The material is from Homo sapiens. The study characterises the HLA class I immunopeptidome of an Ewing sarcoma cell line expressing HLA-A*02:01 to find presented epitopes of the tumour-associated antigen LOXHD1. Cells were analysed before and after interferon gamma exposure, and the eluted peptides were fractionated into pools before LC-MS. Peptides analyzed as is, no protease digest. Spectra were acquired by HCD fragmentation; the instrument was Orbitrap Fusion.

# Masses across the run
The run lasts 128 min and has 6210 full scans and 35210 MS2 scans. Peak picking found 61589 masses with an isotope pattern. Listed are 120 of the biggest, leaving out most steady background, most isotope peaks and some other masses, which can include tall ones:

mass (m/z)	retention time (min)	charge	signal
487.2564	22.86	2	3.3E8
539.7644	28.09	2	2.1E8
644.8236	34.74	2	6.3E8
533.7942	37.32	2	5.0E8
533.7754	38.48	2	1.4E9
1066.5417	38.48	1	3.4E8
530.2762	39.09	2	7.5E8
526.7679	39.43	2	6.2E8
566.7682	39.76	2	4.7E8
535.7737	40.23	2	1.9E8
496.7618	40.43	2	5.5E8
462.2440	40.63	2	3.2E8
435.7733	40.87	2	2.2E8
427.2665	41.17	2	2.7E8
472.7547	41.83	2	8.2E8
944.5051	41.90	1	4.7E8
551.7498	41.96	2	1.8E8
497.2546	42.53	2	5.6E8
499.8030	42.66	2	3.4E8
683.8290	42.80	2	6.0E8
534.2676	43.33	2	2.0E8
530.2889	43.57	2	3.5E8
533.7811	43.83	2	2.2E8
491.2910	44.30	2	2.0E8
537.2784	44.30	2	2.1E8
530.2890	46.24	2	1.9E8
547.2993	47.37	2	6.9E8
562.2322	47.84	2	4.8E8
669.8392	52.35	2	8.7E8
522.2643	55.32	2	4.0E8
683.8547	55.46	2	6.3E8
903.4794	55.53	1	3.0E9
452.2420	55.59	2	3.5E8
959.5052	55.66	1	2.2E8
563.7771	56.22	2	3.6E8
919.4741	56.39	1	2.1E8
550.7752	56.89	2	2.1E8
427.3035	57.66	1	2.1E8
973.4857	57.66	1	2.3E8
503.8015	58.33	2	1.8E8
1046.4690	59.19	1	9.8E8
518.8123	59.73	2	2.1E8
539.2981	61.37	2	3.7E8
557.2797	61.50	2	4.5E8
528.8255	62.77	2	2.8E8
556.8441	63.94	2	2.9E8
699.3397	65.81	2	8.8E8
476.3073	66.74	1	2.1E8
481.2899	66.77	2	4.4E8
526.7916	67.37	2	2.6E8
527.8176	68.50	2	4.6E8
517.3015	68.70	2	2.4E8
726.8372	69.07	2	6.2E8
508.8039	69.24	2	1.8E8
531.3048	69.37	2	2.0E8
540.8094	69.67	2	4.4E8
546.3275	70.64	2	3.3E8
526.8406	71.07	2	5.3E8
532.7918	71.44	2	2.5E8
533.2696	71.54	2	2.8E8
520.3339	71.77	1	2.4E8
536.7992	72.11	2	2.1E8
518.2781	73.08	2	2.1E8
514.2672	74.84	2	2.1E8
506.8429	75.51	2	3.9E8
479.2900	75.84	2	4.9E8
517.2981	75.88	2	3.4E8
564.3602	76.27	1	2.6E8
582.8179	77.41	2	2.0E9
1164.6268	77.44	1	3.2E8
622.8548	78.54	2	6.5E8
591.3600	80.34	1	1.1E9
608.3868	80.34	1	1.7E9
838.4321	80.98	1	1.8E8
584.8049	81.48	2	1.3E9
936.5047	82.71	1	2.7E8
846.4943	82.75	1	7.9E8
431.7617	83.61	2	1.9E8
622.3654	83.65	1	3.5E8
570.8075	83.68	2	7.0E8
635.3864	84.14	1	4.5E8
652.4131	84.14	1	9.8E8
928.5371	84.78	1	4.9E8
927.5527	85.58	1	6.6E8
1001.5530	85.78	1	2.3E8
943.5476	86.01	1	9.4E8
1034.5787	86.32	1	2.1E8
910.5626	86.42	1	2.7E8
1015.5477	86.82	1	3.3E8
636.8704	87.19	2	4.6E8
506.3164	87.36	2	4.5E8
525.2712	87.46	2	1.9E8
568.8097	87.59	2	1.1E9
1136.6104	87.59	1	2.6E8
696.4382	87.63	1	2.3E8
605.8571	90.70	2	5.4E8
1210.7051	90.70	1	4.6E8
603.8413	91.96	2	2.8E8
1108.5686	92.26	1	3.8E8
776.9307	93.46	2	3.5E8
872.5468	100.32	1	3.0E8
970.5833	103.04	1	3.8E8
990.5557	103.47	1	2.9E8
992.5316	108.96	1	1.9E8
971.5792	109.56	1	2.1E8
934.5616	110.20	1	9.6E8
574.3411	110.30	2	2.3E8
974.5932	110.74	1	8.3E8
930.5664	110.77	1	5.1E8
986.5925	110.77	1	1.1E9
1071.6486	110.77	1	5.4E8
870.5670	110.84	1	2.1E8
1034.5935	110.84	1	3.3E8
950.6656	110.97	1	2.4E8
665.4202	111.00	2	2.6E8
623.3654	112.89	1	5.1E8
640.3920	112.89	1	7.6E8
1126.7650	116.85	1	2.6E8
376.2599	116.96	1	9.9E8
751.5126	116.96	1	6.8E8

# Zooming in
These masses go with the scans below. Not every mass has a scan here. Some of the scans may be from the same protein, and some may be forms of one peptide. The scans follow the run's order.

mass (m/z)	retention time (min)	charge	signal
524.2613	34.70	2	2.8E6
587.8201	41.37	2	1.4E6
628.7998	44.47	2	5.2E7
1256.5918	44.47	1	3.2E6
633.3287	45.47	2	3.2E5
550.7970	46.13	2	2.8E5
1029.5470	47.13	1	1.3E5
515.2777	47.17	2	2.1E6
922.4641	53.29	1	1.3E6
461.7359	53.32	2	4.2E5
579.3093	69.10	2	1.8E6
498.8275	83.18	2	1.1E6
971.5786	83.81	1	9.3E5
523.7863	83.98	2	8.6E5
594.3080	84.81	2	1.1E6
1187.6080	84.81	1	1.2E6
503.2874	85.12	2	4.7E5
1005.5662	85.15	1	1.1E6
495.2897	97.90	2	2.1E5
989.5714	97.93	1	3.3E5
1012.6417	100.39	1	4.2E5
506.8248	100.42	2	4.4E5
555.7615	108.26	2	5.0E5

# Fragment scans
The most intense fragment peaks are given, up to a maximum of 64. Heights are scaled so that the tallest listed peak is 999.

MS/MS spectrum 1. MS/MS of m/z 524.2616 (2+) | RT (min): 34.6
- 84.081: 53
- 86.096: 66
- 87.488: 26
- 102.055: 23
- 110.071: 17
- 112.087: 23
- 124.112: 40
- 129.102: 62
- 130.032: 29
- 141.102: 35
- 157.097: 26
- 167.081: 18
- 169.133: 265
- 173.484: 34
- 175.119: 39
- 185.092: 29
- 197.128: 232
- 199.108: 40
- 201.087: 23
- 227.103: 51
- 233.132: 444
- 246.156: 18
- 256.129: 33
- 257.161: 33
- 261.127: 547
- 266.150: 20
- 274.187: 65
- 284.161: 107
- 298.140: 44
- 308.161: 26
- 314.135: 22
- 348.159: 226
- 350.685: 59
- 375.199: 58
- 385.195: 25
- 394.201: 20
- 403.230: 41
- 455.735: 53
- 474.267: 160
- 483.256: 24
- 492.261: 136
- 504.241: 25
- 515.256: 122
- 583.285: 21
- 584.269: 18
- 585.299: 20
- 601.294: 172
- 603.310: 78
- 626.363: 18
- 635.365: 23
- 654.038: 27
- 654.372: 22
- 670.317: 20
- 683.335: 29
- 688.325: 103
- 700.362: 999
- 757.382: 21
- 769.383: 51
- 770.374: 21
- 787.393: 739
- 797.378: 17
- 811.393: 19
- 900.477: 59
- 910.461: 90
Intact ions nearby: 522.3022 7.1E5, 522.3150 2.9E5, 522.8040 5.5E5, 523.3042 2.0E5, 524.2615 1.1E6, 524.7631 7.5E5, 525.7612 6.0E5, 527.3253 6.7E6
Ions assigned: 274.187 [y_2] | 403.230 [y_3] | 474.267 [y_4] | 603.310 [y_5] | 700.362 [y_6] | 350.685 [y_6(2+)] | 787.393 [y_7] | 394.201 [y_7(2+)] | 900.477 [y_8] | 261.127 [b_2] | 348.159 [b_3] | 257.161 [y_2-NH3] | 585.299 [y_5-H2O] | 683.335 [y_6-NH3] | 769.383 [y_7-H2O] | 770.374 [y_7-NH3] | 385.195 [y_7-H2O(2+)] | 197.128 [b_2-CH4SO] | 284.161 [b_3-CH4SO] | 233.132 [a_2] | 492.261 [precursor-CH4SO(2+)] | 515.256 [precursor-H2O(2+)] | 157.097 [internal SP-CO] | 167.081 [internal SP-H2O] | 185.092 [internal SP] | 199.108 [internal PE-CO] | 201.087 [internal EA] | 227.103 [internal PE] | 298.140 [internal PEA] | 314.135 [internal SPE] | 583.285 [internal PEAER] | 86.096 [immonium L/I] | 102.055 [immonium E] | 112.087 [immonium R-NH3]
Candidate: M(+15.99)LSPEAERV (almost certain)

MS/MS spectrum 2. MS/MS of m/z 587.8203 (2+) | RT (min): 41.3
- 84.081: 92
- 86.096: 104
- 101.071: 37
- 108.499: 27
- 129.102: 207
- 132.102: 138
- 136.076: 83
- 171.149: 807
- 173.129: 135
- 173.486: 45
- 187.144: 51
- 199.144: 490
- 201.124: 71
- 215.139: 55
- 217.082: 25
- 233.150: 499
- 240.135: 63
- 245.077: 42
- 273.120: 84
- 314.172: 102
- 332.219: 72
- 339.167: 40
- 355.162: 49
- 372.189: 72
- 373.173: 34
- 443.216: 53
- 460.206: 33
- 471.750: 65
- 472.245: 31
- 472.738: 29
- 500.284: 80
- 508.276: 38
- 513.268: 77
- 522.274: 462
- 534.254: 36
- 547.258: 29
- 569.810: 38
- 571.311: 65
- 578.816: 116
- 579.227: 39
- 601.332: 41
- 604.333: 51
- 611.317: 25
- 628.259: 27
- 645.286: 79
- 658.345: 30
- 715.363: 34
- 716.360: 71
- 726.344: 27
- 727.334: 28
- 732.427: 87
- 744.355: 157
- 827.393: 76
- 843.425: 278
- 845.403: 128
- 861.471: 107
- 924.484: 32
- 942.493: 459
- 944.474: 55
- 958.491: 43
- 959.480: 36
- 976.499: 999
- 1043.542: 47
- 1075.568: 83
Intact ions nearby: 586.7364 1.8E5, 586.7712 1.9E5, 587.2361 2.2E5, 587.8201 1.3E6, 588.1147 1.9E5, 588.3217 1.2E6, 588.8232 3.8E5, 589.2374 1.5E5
Ions assigned: 132.102 [y_1] | 233.150 [y_2] | 332.219 [y_3] | 604.333 [y_6] | 732.427 [y_7] | 861.471 [y_8] | 976.499 [y_9] | 1075.568 [y_10] | 199.144 [b_2] | 314.172 [b_3] | 443.216 [b_4] | 571.311 [b_5] | 658.345 [b_6] | 715.363 [b_7] | 843.425 [b_8] | 942.493 [b_9] | 471.750 [b_9(2+)] | 1043.542 [b_10] | 522.274 [b_10(2+)] | 215.139 [y_2-H2O] | 958.491 [y_9-H2O] | 959.480 [y_9-NH3] | 924.484 [b_9-H2O] | 513.268 [b_10-H2O(2+)] | 171.149 [a_2] | 578.816 [precursor-H2O(2+)] | 173.129 [internal VT-CO] | 201.124 [internal VT] | 217.082 [internal DE-CO] | 245.077 [internal DE] | 273.120 [internal SGQ] | 355.162 [internal DEK-H2O] | 372.189 [internal SGQV] | 373.173 [internal DEK] | 460.206 [internal DEKS] | 472.245 [internal VDEK] | 84.081 [immonium K-NH3] | 86.096 [immonium L/I] | 101.071 [immonium Q]
Candidate: VVDEKSGQVTL (almost certain)

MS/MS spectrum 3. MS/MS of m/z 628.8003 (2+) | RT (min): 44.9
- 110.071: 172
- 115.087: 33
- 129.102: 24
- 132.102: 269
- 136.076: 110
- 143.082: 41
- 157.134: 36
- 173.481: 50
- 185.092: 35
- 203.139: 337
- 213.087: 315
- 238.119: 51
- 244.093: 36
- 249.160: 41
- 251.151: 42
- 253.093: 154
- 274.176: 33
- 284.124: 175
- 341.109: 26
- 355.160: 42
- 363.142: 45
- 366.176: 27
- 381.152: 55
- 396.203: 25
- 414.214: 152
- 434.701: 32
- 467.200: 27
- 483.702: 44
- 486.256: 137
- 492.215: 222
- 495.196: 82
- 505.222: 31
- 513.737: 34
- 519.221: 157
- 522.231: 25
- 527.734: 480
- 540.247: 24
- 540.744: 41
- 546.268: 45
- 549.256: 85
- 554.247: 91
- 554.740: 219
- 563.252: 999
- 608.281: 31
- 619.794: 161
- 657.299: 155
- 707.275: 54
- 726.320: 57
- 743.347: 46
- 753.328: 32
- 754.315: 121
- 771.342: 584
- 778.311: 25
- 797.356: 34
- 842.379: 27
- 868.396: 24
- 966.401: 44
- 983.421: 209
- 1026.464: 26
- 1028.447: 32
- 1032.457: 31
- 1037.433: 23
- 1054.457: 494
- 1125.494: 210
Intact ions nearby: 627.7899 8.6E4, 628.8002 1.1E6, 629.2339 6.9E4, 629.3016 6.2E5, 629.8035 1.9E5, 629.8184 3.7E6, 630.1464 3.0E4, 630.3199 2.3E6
Ions assigned: 132.102 [y_1] | 203.139 [y_2] | 274.176 [y_3] | 486.256 [y_5] | 414.214 [b_3] | 657.299 [b_5] | 771.342 [b_6] | 868.396 [b_7] | 434.701 [b_7(2+)] | 983.421 [b_8] | 492.215 [b_8(2+)] | 1054.457 [b_9] | 527.734 [b_9(2+)] | 1125.494 [b_10] | 563.252 [b_10(2+)] | 396.203 [b_3-H2O] | 753.328 [b_6-H2O] | 754.315 [b_6-NH3] | 966.401 [b_8-NH3] | 483.702 [b_8-NH3(2+)] | 1037.433 [b_9-NH3] | 519.221 [b_9-NH3(2+)] | 554.247 [b_10-H2O(2+)] | 554.740 [b_10-NH3(2+)] | 249.160 [a_2] | 743.347 [a_6] | 1026.464 [a_9] | 619.794 [precursor-H2O(2+)] | 115.087 [internal AA-CO] | 143.082 [internal AA] | 185.092 [internal PD-CO] | 213.087 [internal PD] | 244.093 [internal DQ] | 251.151 [internal LH] | 253.093 [internal HD] | 284.124 [internal PDA] | 355.160 [internal PDAA] | 366.176 [internal LHD] | 381.152 [internal HDQ] | 495.196 [internal HDQN] | 110.071 [immonium H] | 136.076 [immonium Y]
Candidate: YLHDQNPDAAL (almost certain)

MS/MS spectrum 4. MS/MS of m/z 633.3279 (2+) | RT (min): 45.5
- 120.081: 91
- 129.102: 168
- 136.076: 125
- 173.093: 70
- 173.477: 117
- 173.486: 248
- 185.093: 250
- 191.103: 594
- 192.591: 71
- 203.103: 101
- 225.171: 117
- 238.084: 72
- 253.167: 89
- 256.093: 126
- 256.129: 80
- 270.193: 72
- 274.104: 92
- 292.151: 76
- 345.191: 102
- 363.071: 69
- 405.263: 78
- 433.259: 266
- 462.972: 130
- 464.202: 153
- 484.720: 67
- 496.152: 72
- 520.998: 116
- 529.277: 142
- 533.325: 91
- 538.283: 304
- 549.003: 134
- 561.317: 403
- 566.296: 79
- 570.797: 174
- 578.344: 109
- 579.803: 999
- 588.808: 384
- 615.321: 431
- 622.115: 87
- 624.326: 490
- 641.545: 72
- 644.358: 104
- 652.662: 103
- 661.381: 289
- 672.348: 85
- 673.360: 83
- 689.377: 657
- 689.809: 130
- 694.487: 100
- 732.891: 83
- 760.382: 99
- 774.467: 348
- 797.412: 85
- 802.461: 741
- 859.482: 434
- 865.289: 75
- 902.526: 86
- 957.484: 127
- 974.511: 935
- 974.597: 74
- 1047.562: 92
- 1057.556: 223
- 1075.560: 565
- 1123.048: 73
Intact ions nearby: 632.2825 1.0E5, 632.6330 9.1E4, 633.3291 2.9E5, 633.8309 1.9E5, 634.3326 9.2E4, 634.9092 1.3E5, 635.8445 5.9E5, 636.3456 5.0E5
Ions assigned: 191.103 [y_2] | 292.151 [y_3] | 464.202 [y_5] | 270.193 [b_2] | 433.259 [b_3] | 561.317 [b_4] | 689.377 [b_5] | 345.191 [b_5(2+)] | 802.461 [b_6] | 859.482 [b_7] | 974.511 [b_8] | 1075.560 [b_9] | 538.283 [b_9(2+)] | 588.808 [b_10(2+)] | 173.093 [y_2-H2O] | 253.167 [b_2-NH3] | 672.348 [b_5-NH3] | 957.484 [b_8-NH3] | 1057.556 [b_9-H2O] | 529.277 [b_9-H2O(2+)] | 579.803 [b_10-H2O(2+)] | 405.263 [a_3] | 533.325 [a_4] | 661.381 [a_5] | 774.467 [a_6] | 1047.562 [a_9] | 624.326 [precursor-H2O(2+)] | 185.093 [internal TT-H2O] | 203.103 [internal TT] | 256.093 [internal GDT-H2O] | 274.104 [internal GDT] | 136.076 [immonium Y]
Candidate: RLYQQLGDTTA (almost certain)

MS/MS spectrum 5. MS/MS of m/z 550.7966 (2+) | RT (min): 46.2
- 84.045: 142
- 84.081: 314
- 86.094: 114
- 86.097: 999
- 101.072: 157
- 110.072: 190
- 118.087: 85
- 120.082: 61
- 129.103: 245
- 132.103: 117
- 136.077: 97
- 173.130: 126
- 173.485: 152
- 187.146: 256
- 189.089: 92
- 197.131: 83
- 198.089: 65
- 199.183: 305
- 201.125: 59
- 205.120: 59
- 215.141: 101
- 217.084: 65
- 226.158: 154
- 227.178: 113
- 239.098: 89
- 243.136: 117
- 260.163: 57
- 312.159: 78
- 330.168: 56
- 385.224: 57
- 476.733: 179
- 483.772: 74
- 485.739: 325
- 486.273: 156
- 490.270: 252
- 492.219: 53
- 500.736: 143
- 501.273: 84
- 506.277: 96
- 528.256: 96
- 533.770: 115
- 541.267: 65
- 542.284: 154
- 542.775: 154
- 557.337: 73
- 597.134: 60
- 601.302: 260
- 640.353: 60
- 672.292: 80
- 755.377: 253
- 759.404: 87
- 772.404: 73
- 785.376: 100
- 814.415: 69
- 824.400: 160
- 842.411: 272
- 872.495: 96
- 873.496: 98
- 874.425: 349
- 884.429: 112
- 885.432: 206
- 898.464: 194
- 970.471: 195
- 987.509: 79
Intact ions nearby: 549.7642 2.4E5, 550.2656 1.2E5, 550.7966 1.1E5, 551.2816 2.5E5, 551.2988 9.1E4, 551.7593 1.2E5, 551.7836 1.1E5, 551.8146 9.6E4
Ions assigned: 557.337 [y_5] | 759.404 [y_7] | 874.425 [y_8] | 987.509 [y_9] | 227.178 [b_2] | 898.464 [b_8] | 506.277 [b_9(2+)] | 199.183 [a_2] | 542.284 [precursor-NH3(2+)] | 84.045 [immonium E-H2O] | 84.081 [immonium K-NH3] | 86.097 [immonium L/I]
Candidate: ILDDSPKEIA (almost certain)

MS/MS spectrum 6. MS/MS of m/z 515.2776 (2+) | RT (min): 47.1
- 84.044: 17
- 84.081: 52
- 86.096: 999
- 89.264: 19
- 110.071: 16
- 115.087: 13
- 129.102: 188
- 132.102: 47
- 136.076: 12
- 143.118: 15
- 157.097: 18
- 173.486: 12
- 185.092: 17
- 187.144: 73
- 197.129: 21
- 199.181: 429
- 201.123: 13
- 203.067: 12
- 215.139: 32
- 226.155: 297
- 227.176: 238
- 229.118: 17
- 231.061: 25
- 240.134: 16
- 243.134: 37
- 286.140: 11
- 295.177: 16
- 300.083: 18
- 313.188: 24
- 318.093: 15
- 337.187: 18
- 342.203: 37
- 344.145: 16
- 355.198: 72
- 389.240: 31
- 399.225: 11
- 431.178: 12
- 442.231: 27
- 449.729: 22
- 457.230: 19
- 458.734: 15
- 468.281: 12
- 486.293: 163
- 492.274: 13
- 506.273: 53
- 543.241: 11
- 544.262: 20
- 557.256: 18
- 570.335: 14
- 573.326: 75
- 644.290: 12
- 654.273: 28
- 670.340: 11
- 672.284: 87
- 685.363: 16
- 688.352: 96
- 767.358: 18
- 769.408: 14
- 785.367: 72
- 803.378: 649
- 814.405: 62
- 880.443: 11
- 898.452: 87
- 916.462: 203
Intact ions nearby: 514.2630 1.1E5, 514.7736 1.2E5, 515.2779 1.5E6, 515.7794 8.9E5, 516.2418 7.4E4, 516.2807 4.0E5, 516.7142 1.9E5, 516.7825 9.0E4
Against scan 5, this peptide measures about 71.04 Da lighter. The peaks in common include scan 5's b_2 and b_8. Moved by the same mass: scan 5's y_5 to 486.293 (y_4 here), y_7 to 688.352 (y_6 here), y_8 to 803.378 (y_7 here), y_9 to 916.462 (y_8 here).
Ions assigned: 132.102 [y_1] | 389.240 [y_3] | 486.293 [y_4] | 573.326 [y_5] | 688.352 [y_6] | 803.378 [y_7] | 916.462 [y_8] | 458.734 [y_8(2+)] | 227.176 [b_2] | 342.203 [b_3] | 457.230 [b_4] | 544.262 [b_5] | 769.408 [b_7] | 898.452 [b_8] | 449.729 [b_8(2+)] | 243.134 [y_2-H2O] | 468.281 [y_4-H2O] | 670.340 [y_6-H2O] | 785.367 [y_7-H2O] | 880.443 [b_8-H2O] | 199.181 [a_2] | 506.273 [precursor-H2O(2+)] | 157.097 [internal SP-CO] | 185.092 [internal SP] | 201.123 [internal LD-CO] | 203.067 [internal DS] | 226.155 [internal PK] | 229.118 [internal LD] | 231.061 [internal DD] | 295.177 [internal SPK-H2O] | 300.083 [internal DDS-H2O] | 313.188 [internal SPK] | 318.093 [internal DDS] | 337.187 [internal PKE-H2O] | 344.145 [internal LDD] | 355.198 [internal PKE] | 431.178 [internal LDDS] | 442.231 [internal SPKE] | 84.044 [immonium E-H2O] | 84.081 [immonium K-NH3] | 86.096 [immonium L/I]
Candidate: ILDDSPKEI (almost certain)

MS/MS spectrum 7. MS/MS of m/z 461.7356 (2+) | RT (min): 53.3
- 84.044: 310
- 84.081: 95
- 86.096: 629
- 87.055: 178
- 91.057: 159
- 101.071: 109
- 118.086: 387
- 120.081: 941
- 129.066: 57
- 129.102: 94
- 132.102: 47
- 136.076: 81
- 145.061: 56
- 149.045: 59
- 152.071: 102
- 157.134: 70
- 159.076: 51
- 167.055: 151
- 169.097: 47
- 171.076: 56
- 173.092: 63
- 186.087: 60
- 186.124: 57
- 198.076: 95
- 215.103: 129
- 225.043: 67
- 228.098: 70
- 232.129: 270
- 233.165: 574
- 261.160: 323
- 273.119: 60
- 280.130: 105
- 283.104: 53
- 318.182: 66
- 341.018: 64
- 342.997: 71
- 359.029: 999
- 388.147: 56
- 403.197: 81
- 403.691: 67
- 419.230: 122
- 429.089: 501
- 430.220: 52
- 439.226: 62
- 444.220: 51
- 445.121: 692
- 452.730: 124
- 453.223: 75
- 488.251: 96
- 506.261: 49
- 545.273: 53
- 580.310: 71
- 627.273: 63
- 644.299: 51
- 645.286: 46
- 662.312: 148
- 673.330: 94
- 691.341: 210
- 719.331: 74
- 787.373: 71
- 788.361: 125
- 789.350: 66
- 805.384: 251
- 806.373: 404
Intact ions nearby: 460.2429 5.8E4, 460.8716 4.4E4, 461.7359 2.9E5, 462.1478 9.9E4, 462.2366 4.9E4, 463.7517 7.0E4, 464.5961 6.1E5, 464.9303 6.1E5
Ions assigned: 118.086 [y_1] | 232.129 [y_2] | 662.312 [y_7] | 261.160 [b_2] | 318.182 [b_3] | 419.230 [b_4] | 506.261 [b_5] | 691.341 [b_7] | 805.384 [b_8] | 215.103 [y_2-NH3] | 644.299 [y_7-H2O] | 645.286 [y_7-NH3] | 488.251 [b_5-H2O] | 545.273 [b_6-H2O] | 673.330 [b_7-H2O] | 787.373 [b_8-H2O] | 788.361 [b_8-NH3] | 233.165 [a_2] | 452.730 [precursor-H2O(2+)] | 453.223 [precursor-NH3(2+)] | 145.061 [internal SG] | 159.076 [internal GT] | 186.087 [internal GQ] | 273.119 [internal SGQ] | 84.044 [immonium Q-NH3] | 86.096 [immonium L/I] | 87.055 [immonium N] | 101.071 [immonium Q] | 120.081 [immonium F]
Candidate: FLGTSGQNV (almost certain)

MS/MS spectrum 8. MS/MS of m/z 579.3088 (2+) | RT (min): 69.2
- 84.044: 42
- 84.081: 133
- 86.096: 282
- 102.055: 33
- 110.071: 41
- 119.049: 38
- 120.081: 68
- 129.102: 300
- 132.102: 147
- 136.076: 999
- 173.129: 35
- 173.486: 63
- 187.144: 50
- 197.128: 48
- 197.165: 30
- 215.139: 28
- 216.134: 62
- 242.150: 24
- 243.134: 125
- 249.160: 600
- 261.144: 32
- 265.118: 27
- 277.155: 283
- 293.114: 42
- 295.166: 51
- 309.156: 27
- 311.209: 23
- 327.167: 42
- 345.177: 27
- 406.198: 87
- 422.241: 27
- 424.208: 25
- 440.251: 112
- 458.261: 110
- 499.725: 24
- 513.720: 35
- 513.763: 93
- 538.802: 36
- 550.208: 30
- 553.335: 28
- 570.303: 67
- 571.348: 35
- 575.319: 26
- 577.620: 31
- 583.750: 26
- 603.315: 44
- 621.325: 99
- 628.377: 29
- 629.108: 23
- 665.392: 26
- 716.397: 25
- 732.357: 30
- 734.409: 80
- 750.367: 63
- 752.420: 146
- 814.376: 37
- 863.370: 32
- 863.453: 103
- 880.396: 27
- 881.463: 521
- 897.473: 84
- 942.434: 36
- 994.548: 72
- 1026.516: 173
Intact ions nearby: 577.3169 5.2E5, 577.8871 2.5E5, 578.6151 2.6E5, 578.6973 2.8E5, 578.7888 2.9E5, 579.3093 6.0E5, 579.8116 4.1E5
Ions assigned: 132.102 [y_1] | 261.144 [y_2] | 424.208 [y_3] | 665.392 [y_5] | 752.420 [y_6] | 881.463 [y_7] | 994.548 [y_8] | 277.155 [b_2] | 406.198 [b_3] | 621.325 [b_5] | 734.409 [b_6] | 897.473 [b_7] | 1026.516 [b_8] | 513.763 [b_8(2+)] | 243.134 [y_2-H2O] | 863.453 [y_7-H2O] | 603.315 [b_5-H2O] | 716.397 [b_6-H2O] | 249.160 [a_2] | 570.303 [precursor-H2O(2+)] | 216.134 [internal SK] | 265.118 [internal YE-CO] | 293.114 [internal YE] | 327.167 [internal ESK-H2O] | 345.177 [internal ESK] | 458.261 [internal LESK] | 84.044 [immonium E-H2O] | 84.081 [immonium K-NH3] | 86.096 [immonium L/I] | 102.055 [immonium E] | 136.076 [immonium Y]
Candidate: YLESKLYEL (almost certain)

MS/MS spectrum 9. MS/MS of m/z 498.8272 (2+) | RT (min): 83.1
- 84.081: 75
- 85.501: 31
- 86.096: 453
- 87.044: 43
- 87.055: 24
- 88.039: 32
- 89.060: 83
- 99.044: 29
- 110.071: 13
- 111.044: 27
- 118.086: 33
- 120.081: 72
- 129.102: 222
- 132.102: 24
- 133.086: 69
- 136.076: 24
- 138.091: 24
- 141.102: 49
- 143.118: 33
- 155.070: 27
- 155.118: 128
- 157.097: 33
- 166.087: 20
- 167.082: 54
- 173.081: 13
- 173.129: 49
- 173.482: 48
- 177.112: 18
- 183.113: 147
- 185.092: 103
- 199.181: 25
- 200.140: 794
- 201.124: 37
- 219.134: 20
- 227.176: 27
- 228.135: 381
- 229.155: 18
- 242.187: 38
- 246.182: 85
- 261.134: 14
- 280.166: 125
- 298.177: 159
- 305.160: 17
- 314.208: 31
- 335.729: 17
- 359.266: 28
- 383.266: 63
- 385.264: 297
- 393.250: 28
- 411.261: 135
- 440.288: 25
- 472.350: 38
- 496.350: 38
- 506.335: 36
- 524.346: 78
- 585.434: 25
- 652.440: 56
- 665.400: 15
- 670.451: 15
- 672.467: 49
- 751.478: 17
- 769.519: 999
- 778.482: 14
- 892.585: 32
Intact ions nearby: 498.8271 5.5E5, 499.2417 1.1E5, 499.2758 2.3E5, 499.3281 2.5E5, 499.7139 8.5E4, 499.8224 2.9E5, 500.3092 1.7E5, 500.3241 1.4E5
Ions assigned: 118.086 [y_1] | 246.182 [y_2] | 359.266 [y_3] | 472.350 [y_4] | 585.434 [y_5] | 672.467 [y_6] | 769.519 [y_7] | 385.264 [y_7(2+)] | 228.135 [b_2] | 751.478 [b_7] | 440.288 [b_8(2+)] | 229.155 [y_2-NH3] | 87.055 [a_1] | 200.140 [a_2] | 157.097 [internal PS-CO] | 167.082 [internal PS-H2O] | 173.129 [internal SI-CO] | 183.113 [internal SI-H2O] | 185.092 [internal PS] | 199.181 [internal IL-CO] | 201.124 [internal SI] | 227.176 [internal IL] | 242.187 [internal LK] | 280.166 [internal LPS-H2O] | 298.177 [internal LPS] | 314.208 [internal SIL] | 411.261 [internal LPSI] | 524.346 [internal PSILL] | 652.440 [internal PSILLK] | 84.081 [immonium K-NH3] | 86.096 [immonium L/I]
Candidate: NLPSILLKV (almost certain)

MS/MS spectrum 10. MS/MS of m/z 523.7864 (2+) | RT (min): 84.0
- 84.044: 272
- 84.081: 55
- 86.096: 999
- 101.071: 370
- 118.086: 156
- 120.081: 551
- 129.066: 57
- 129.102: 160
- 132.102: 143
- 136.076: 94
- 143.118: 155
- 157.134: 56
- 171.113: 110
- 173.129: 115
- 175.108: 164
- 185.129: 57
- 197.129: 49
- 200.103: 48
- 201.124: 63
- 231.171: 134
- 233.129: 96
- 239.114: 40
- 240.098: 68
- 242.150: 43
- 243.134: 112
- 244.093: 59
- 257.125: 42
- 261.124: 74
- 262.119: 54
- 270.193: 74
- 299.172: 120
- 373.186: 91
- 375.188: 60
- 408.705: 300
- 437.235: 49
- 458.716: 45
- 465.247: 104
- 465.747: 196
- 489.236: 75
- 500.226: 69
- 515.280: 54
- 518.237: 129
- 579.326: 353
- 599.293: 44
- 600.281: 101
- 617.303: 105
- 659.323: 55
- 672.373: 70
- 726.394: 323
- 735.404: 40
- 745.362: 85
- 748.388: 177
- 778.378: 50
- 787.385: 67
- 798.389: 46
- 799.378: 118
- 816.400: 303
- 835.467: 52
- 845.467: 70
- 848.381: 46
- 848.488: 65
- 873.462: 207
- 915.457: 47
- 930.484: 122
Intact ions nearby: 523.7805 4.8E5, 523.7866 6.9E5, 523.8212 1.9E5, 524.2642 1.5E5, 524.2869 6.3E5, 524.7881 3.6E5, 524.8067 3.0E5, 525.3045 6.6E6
Ions assigned: 118.086 [y_1] | 231.171 [y_2] | 257.125 [b_2] | 518.237 [b_4] | 617.303 [b_5] | 745.362 [b_6] | 816.400 [b_7] | 239.114 [b_2-H2O] | 240.098 [b_2-NH3] | 500.226 [b_4-H2O] | 599.293 [b_5-H2O] | 600.281 [b_5-NH3] | 798.389 [b_7-H2O] | 799.378 [b_7-NH3] | 101.071 [a_1] | 157.134 [internal AL-CO] | 185.129 [internal AL] | 200.103 [internal QA] | 262.119 [internal FN] | 84.044 [immonium Q-NH3] | 86.096 [immonium L/I] | 120.081 [immonium F]
Candidate: QQFNVQALV (almost certain)
Probable co-eluting peptide: GLQPYLDQI (2+, m/z 523.78): 132.102 [y_1] | 171.113 [b_2] | 299.172 [b_3] | 375.188 [y_3] | 672.373 [b_6] | 748.388 [y_6] | 915.457 [b_8]

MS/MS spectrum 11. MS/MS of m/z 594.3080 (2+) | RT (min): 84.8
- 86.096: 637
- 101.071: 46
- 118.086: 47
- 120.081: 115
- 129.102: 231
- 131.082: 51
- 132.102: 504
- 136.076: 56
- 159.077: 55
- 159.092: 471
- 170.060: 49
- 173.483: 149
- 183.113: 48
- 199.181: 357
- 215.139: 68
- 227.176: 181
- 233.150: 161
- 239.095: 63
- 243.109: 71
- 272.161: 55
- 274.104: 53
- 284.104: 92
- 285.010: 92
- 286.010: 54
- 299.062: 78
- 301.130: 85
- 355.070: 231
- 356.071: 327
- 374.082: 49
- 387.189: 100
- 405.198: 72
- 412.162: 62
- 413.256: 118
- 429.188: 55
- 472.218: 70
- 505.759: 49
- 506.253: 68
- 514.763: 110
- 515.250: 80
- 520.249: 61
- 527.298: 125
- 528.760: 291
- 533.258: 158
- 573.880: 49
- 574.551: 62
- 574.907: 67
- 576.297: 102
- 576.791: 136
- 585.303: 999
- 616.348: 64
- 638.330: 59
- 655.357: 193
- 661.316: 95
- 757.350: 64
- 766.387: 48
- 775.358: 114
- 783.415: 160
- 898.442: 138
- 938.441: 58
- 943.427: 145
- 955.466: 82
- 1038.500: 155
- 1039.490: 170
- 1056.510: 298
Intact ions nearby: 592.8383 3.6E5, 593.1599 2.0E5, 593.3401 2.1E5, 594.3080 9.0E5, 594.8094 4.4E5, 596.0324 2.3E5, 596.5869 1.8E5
Ions assigned: 132.102 [y_1] | 233.150 [y_2] | 405.198 [y_4] | 533.258 [y_5] | 661.316 [y_6] | 775.358 [y_7] | 227.176 [b_2] | 413.256 [b_3] | 527.298 [b_4] | 655.357 [b_5] | 783.415 [b_6] | 898.442 [b_7] | 955.466 [b_8] | 1056.510 [b_9] | 215.139 [y_2-H2O] | 272.161 [y_3-H2O] | 387.189 [y_4-H2O] | 515.250 [y_5-H2O] | 757.350 [y_7-H2O] | 943.427 [y_8-H2O] | 638.330 [b_5-NH3] | 766.387 [b_6-NH3] | 938.441 [b_8-NH3] | 1038.500 [b_9-H2O] | 1039.490 [b_9-NH3] | 199.181 [a_2] | 585.303 [precursor-H2O(2+)] | 131.082 [internal GT-CO] | 159.077 [internal GT] | 243.109 [internal NQ] | 274.104 [internal DGT] | 301.130 [internal WN] | 429.188 [internal WNQ] | 86.096 [immonium L/I] | 101.071 [immonium Q] | 159.092 [immonium W]
Candidate: LLWNQQDGTL (almost certain)

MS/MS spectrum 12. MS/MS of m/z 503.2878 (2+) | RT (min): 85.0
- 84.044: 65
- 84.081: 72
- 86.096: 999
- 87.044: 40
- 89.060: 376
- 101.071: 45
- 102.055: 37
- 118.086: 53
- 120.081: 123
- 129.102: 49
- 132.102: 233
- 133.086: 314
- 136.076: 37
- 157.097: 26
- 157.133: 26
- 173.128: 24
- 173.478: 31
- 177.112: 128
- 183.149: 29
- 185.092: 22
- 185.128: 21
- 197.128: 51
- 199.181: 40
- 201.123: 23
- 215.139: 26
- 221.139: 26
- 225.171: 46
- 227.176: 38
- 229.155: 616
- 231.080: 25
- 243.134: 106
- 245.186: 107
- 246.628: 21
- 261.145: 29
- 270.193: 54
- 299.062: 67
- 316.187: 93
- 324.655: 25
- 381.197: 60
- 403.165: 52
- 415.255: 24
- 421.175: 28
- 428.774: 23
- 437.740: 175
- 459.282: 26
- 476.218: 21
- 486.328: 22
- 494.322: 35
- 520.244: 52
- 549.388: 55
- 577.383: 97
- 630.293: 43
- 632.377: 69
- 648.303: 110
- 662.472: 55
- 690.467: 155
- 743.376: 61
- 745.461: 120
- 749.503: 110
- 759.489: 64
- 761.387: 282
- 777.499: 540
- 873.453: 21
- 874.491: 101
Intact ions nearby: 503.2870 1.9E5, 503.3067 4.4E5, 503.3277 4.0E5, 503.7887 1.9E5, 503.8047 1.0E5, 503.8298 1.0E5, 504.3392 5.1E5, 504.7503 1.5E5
Ions assigned: 132.102 [y_1] | 245.186 [y_2] | 486.328 [y_4] | 421.175 [b_4] | 520.244 [b_5] | 648.303 [b_6] | 761.387 [b_7] | 227.176 [y_2-H2O] | 403.165 [b_4-H2O] | 630.293 [b_6-H2O] | 743.376 [b_7-H2O] | 476.218 [internal M(+15.99)TVQ] | 84.044 [immonium Q-NH3] | 86.096 [immonium L/I] | 101.071 [immonium Q]
Candidate: TAM(+15.99)TVQILL (almost certain)

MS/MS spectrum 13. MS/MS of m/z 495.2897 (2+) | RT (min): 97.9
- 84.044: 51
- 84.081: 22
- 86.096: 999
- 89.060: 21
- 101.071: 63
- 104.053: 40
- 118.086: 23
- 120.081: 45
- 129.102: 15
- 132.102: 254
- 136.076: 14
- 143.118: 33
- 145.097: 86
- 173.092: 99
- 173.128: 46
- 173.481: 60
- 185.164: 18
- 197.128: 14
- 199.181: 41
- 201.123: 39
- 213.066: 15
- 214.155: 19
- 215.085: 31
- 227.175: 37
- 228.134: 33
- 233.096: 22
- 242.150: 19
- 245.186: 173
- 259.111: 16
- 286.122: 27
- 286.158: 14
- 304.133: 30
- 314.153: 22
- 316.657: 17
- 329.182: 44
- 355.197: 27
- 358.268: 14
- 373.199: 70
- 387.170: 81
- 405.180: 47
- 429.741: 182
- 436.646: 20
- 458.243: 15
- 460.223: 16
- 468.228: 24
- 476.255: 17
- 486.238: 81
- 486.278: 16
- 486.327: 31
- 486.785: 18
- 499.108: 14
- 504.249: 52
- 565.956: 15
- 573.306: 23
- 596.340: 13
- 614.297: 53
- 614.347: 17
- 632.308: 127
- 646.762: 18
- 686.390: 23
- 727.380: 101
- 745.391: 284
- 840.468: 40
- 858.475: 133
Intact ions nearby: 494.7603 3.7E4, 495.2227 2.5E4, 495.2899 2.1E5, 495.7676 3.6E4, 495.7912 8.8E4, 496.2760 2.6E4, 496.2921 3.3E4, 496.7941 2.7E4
Compared with scan 12, the neutral mass is about 16.00 Da lighter. Recurring here: scan 12's y_1, y_2 and y_4. Shifted by that mass: scan 12's b_4 to 405.180, b_5 to 504.249, b_6 to 632.308, b_7 to 745.391.
Ions assigned: 132.102 [y_1] | 245.186 [y_2] | 358.268 [y_3] | 486.327 [y_4] | 173.092 [b_2] | 304.133 [b_3] | 405.180 [b_4] | 504.249 [b_5] | 632.308 [b_6] | 745.391 [b_7] | 858.475 [b_8] | 227.175 [y_2-H2O] | 286.122 [b_3-H2O] | 387.170 [b_4-H2O] | 486.238 [b_5-H2O] | 614.297 [b_6-H2O] | 727.380 [b_7-H2O] | 840.468 [b_8-H2O] | 145.097 [a_2] | 476.255 [a_5] | 486.278 [precursor-H2O(2+)] | 173.128 [internal TV-CO] | 201.123 [internal TV] | 214.155 [internal QI-CO] | 215.085 [internal MT-H2O] | 228.134 [internal VQ] | 233.096 [internal MT] | 242.150 [internal QI] | 329.182 [internal TVQ] | 460.223 [internal MTVQ] | 84.044 [immonium Q-NH3] | 86.096 [immonium L/I] | 101.071 [immonium Q] | 104.053 [immonium M]
Candidate: TAMTVQILL (almost certain)

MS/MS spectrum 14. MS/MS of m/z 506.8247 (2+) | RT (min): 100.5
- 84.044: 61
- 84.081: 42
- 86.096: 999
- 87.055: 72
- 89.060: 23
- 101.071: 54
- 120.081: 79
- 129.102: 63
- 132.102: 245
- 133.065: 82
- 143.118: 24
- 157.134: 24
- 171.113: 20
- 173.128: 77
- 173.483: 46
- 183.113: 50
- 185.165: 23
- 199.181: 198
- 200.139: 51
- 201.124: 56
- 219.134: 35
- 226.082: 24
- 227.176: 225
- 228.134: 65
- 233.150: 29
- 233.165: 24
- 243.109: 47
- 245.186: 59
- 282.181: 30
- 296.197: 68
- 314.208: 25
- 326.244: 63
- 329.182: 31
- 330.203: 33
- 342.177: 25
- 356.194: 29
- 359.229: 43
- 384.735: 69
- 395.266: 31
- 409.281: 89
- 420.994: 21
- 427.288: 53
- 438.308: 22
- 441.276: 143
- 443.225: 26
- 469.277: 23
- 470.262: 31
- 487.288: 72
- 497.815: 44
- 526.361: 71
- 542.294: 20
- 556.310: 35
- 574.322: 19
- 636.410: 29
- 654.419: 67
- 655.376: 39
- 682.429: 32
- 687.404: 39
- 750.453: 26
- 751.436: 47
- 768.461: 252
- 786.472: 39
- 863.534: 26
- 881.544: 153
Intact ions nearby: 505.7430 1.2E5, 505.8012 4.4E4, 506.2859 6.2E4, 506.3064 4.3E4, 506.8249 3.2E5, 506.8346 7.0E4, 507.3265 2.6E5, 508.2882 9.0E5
Ions assigned: 132.102 [y_1] | 245.186 [y_2] | 359.229 [y_3] | 487.288 [y_4] | 687.404 [y_6] | 786.472 [y_7] | 227.176 [b_2] | 326.244 [b_3] | 427.288 [b_4] | 526.361 [b_5] | 654.419 [b_6] | 768.461 [b_7] | 881.544 [b_8] | 469.277 [y_4-H2O] | 470.262 [y_4-NH3] | 409.281 [b_4-H2O] | 636.410 [b_6-H2O] | 750.453 [b_7-H2O] | 751.436 [b_7-NH3] | 863.534 [b_8-H2O] | 199.181 [a_2] | 497.815 [precursor-H2O(2+)] | 173.128 [internal VT-CO] | 183.113 [internal VT-H2O] | 200.139 [internal VQ-CO] | 201.124 [internal VT] | 228.134 [internal VQ] | 243.109 [internal QN] | 296.197 [internal LVT-H2O] | 314.208 [internal LVT] | 329.182 [internal TVQ] | 342.177 [internal VQN] | 356.194 [internal QNL] | 443.225 [internal TVQN] | 84.044 [immonium Q-NH3] | 86.096 [immonium L/I] | 87.055 [immonium N] | 101.071 [immonium Q]
Candidate: ILVTVQNLL (almost certain)

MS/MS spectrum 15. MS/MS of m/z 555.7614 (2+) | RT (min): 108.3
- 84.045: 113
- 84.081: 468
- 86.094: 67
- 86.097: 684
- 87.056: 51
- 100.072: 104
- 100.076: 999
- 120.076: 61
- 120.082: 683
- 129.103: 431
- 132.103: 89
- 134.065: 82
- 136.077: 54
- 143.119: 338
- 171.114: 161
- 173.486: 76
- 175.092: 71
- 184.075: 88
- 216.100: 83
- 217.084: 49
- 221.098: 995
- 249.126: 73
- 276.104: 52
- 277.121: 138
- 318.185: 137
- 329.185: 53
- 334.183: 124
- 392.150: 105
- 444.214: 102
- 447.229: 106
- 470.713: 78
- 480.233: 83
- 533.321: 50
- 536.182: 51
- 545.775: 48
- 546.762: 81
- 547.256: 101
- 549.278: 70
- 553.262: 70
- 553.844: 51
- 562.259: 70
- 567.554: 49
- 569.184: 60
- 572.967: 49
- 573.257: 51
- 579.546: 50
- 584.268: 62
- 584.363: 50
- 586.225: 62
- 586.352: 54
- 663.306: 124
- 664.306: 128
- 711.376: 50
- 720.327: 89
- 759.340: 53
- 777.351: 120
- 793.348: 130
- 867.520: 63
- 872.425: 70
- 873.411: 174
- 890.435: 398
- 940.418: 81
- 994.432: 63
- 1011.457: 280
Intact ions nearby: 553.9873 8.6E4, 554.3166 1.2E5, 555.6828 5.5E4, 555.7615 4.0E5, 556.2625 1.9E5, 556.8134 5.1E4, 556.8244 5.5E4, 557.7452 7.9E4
Ions assigned: 221.098 [y_2] | 334.183 [y_3] | 549.278 [y_5] | 664.306 [y_6] | 793.348 [y_7] | 940.418 [y_8] | 171.114 [b_2] | 318.185 [b_3] | 447.229 [b_4] | 562.259 [b_5] | 663.306 [b_6] | 777.351 [b_7] | 890.435 [b_8] | 100.076 [y_1-H2O] | 759.340 [b_7-H2O] | 872.425 [b_8-H2O] | 873.411 [b_8-NH3] | 143.119 [a_2] | 546.762 [precursor-H2O(2+)] | 547.256 [precursor-NH3(2+)] | 216.100 [internal TN] | 217.084 [internal DT] | 249.126 [internal FE-CO] | 277.121 [internal FE] | 329.185 [internal TNL] | 392.150 [internal FED] | 444.214 [internal DTNL] | 84.045 [immonium E-H2O] | 86.097 [immonium L/I] | 87.056 [immonium N] | 120.082 [immonium F]
Candidate: GLFEDTNLCV (almost certain)

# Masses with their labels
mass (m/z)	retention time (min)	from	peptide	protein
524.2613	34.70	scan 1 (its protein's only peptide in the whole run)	M(+15.99)LSPEAERV	PDRG1 (rests on one peptide)
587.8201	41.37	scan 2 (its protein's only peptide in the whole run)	VVDEKSGQVTL	CHFR (rests on one peptide)
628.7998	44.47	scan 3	YLHDQNPDAAL	COPE
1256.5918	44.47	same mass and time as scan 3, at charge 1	YLHDQNPDAAL	COPE
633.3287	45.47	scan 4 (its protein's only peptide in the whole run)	RLYQQLGDTTA	FANCG (rests on one peptide)
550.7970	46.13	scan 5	ILDDSPKEIA	FBXO8
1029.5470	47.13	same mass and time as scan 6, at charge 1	ILDDSPKEI	FBXO8
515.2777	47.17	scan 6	ILDDSPKEI	FBXO8
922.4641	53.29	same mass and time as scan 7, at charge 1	FLGTSGQNV	POLD2
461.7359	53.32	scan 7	FLGTSGQNV	POLD2
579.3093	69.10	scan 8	YLESKLYEL	UTP20
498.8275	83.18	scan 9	NLPSILLKV	UTP20
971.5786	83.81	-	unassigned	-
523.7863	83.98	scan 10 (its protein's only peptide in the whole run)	QQFNVQALV	DARS1 (rests on one peptide)
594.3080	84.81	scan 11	LLWNQQDGTL	EMC10
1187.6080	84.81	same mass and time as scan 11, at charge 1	LLWNQQDGTL	EMC10
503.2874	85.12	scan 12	TAM(+15.99)TVQILL	COPE
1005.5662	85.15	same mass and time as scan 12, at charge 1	TAM(+15.99)TVQILL	COPE
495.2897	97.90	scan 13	TAMTVQILL	COPE
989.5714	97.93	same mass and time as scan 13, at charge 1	TAMTVQILL	COPE
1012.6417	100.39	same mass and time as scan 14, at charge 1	ILVTVQNLL	UTP20
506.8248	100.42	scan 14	ILVTVQNLL	UTP20
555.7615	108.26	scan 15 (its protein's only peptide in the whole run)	GLFEDTNLCV	H3-4 (rests on one peptide)

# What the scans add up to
- Scans 3, 12 and 13: 2 peptides of Coatomer subunit epsilon (COPE, O14579). These scans cover residues 127-137 and 149-157 of its 308 residues.
- Scans 5 and 6: 2 peptides of F-box only protein 8 (FBXO8, Q9NRD0). These scans cover residues 162-171 of its 319 residues.
- Scans 8, 9 and 14: 3 peptides of Small subunit processome component 20 homolog (UTP20, O75691). These scans cover residues 932-940, 1373-1381 and 1842-1850 of its 2785 residues.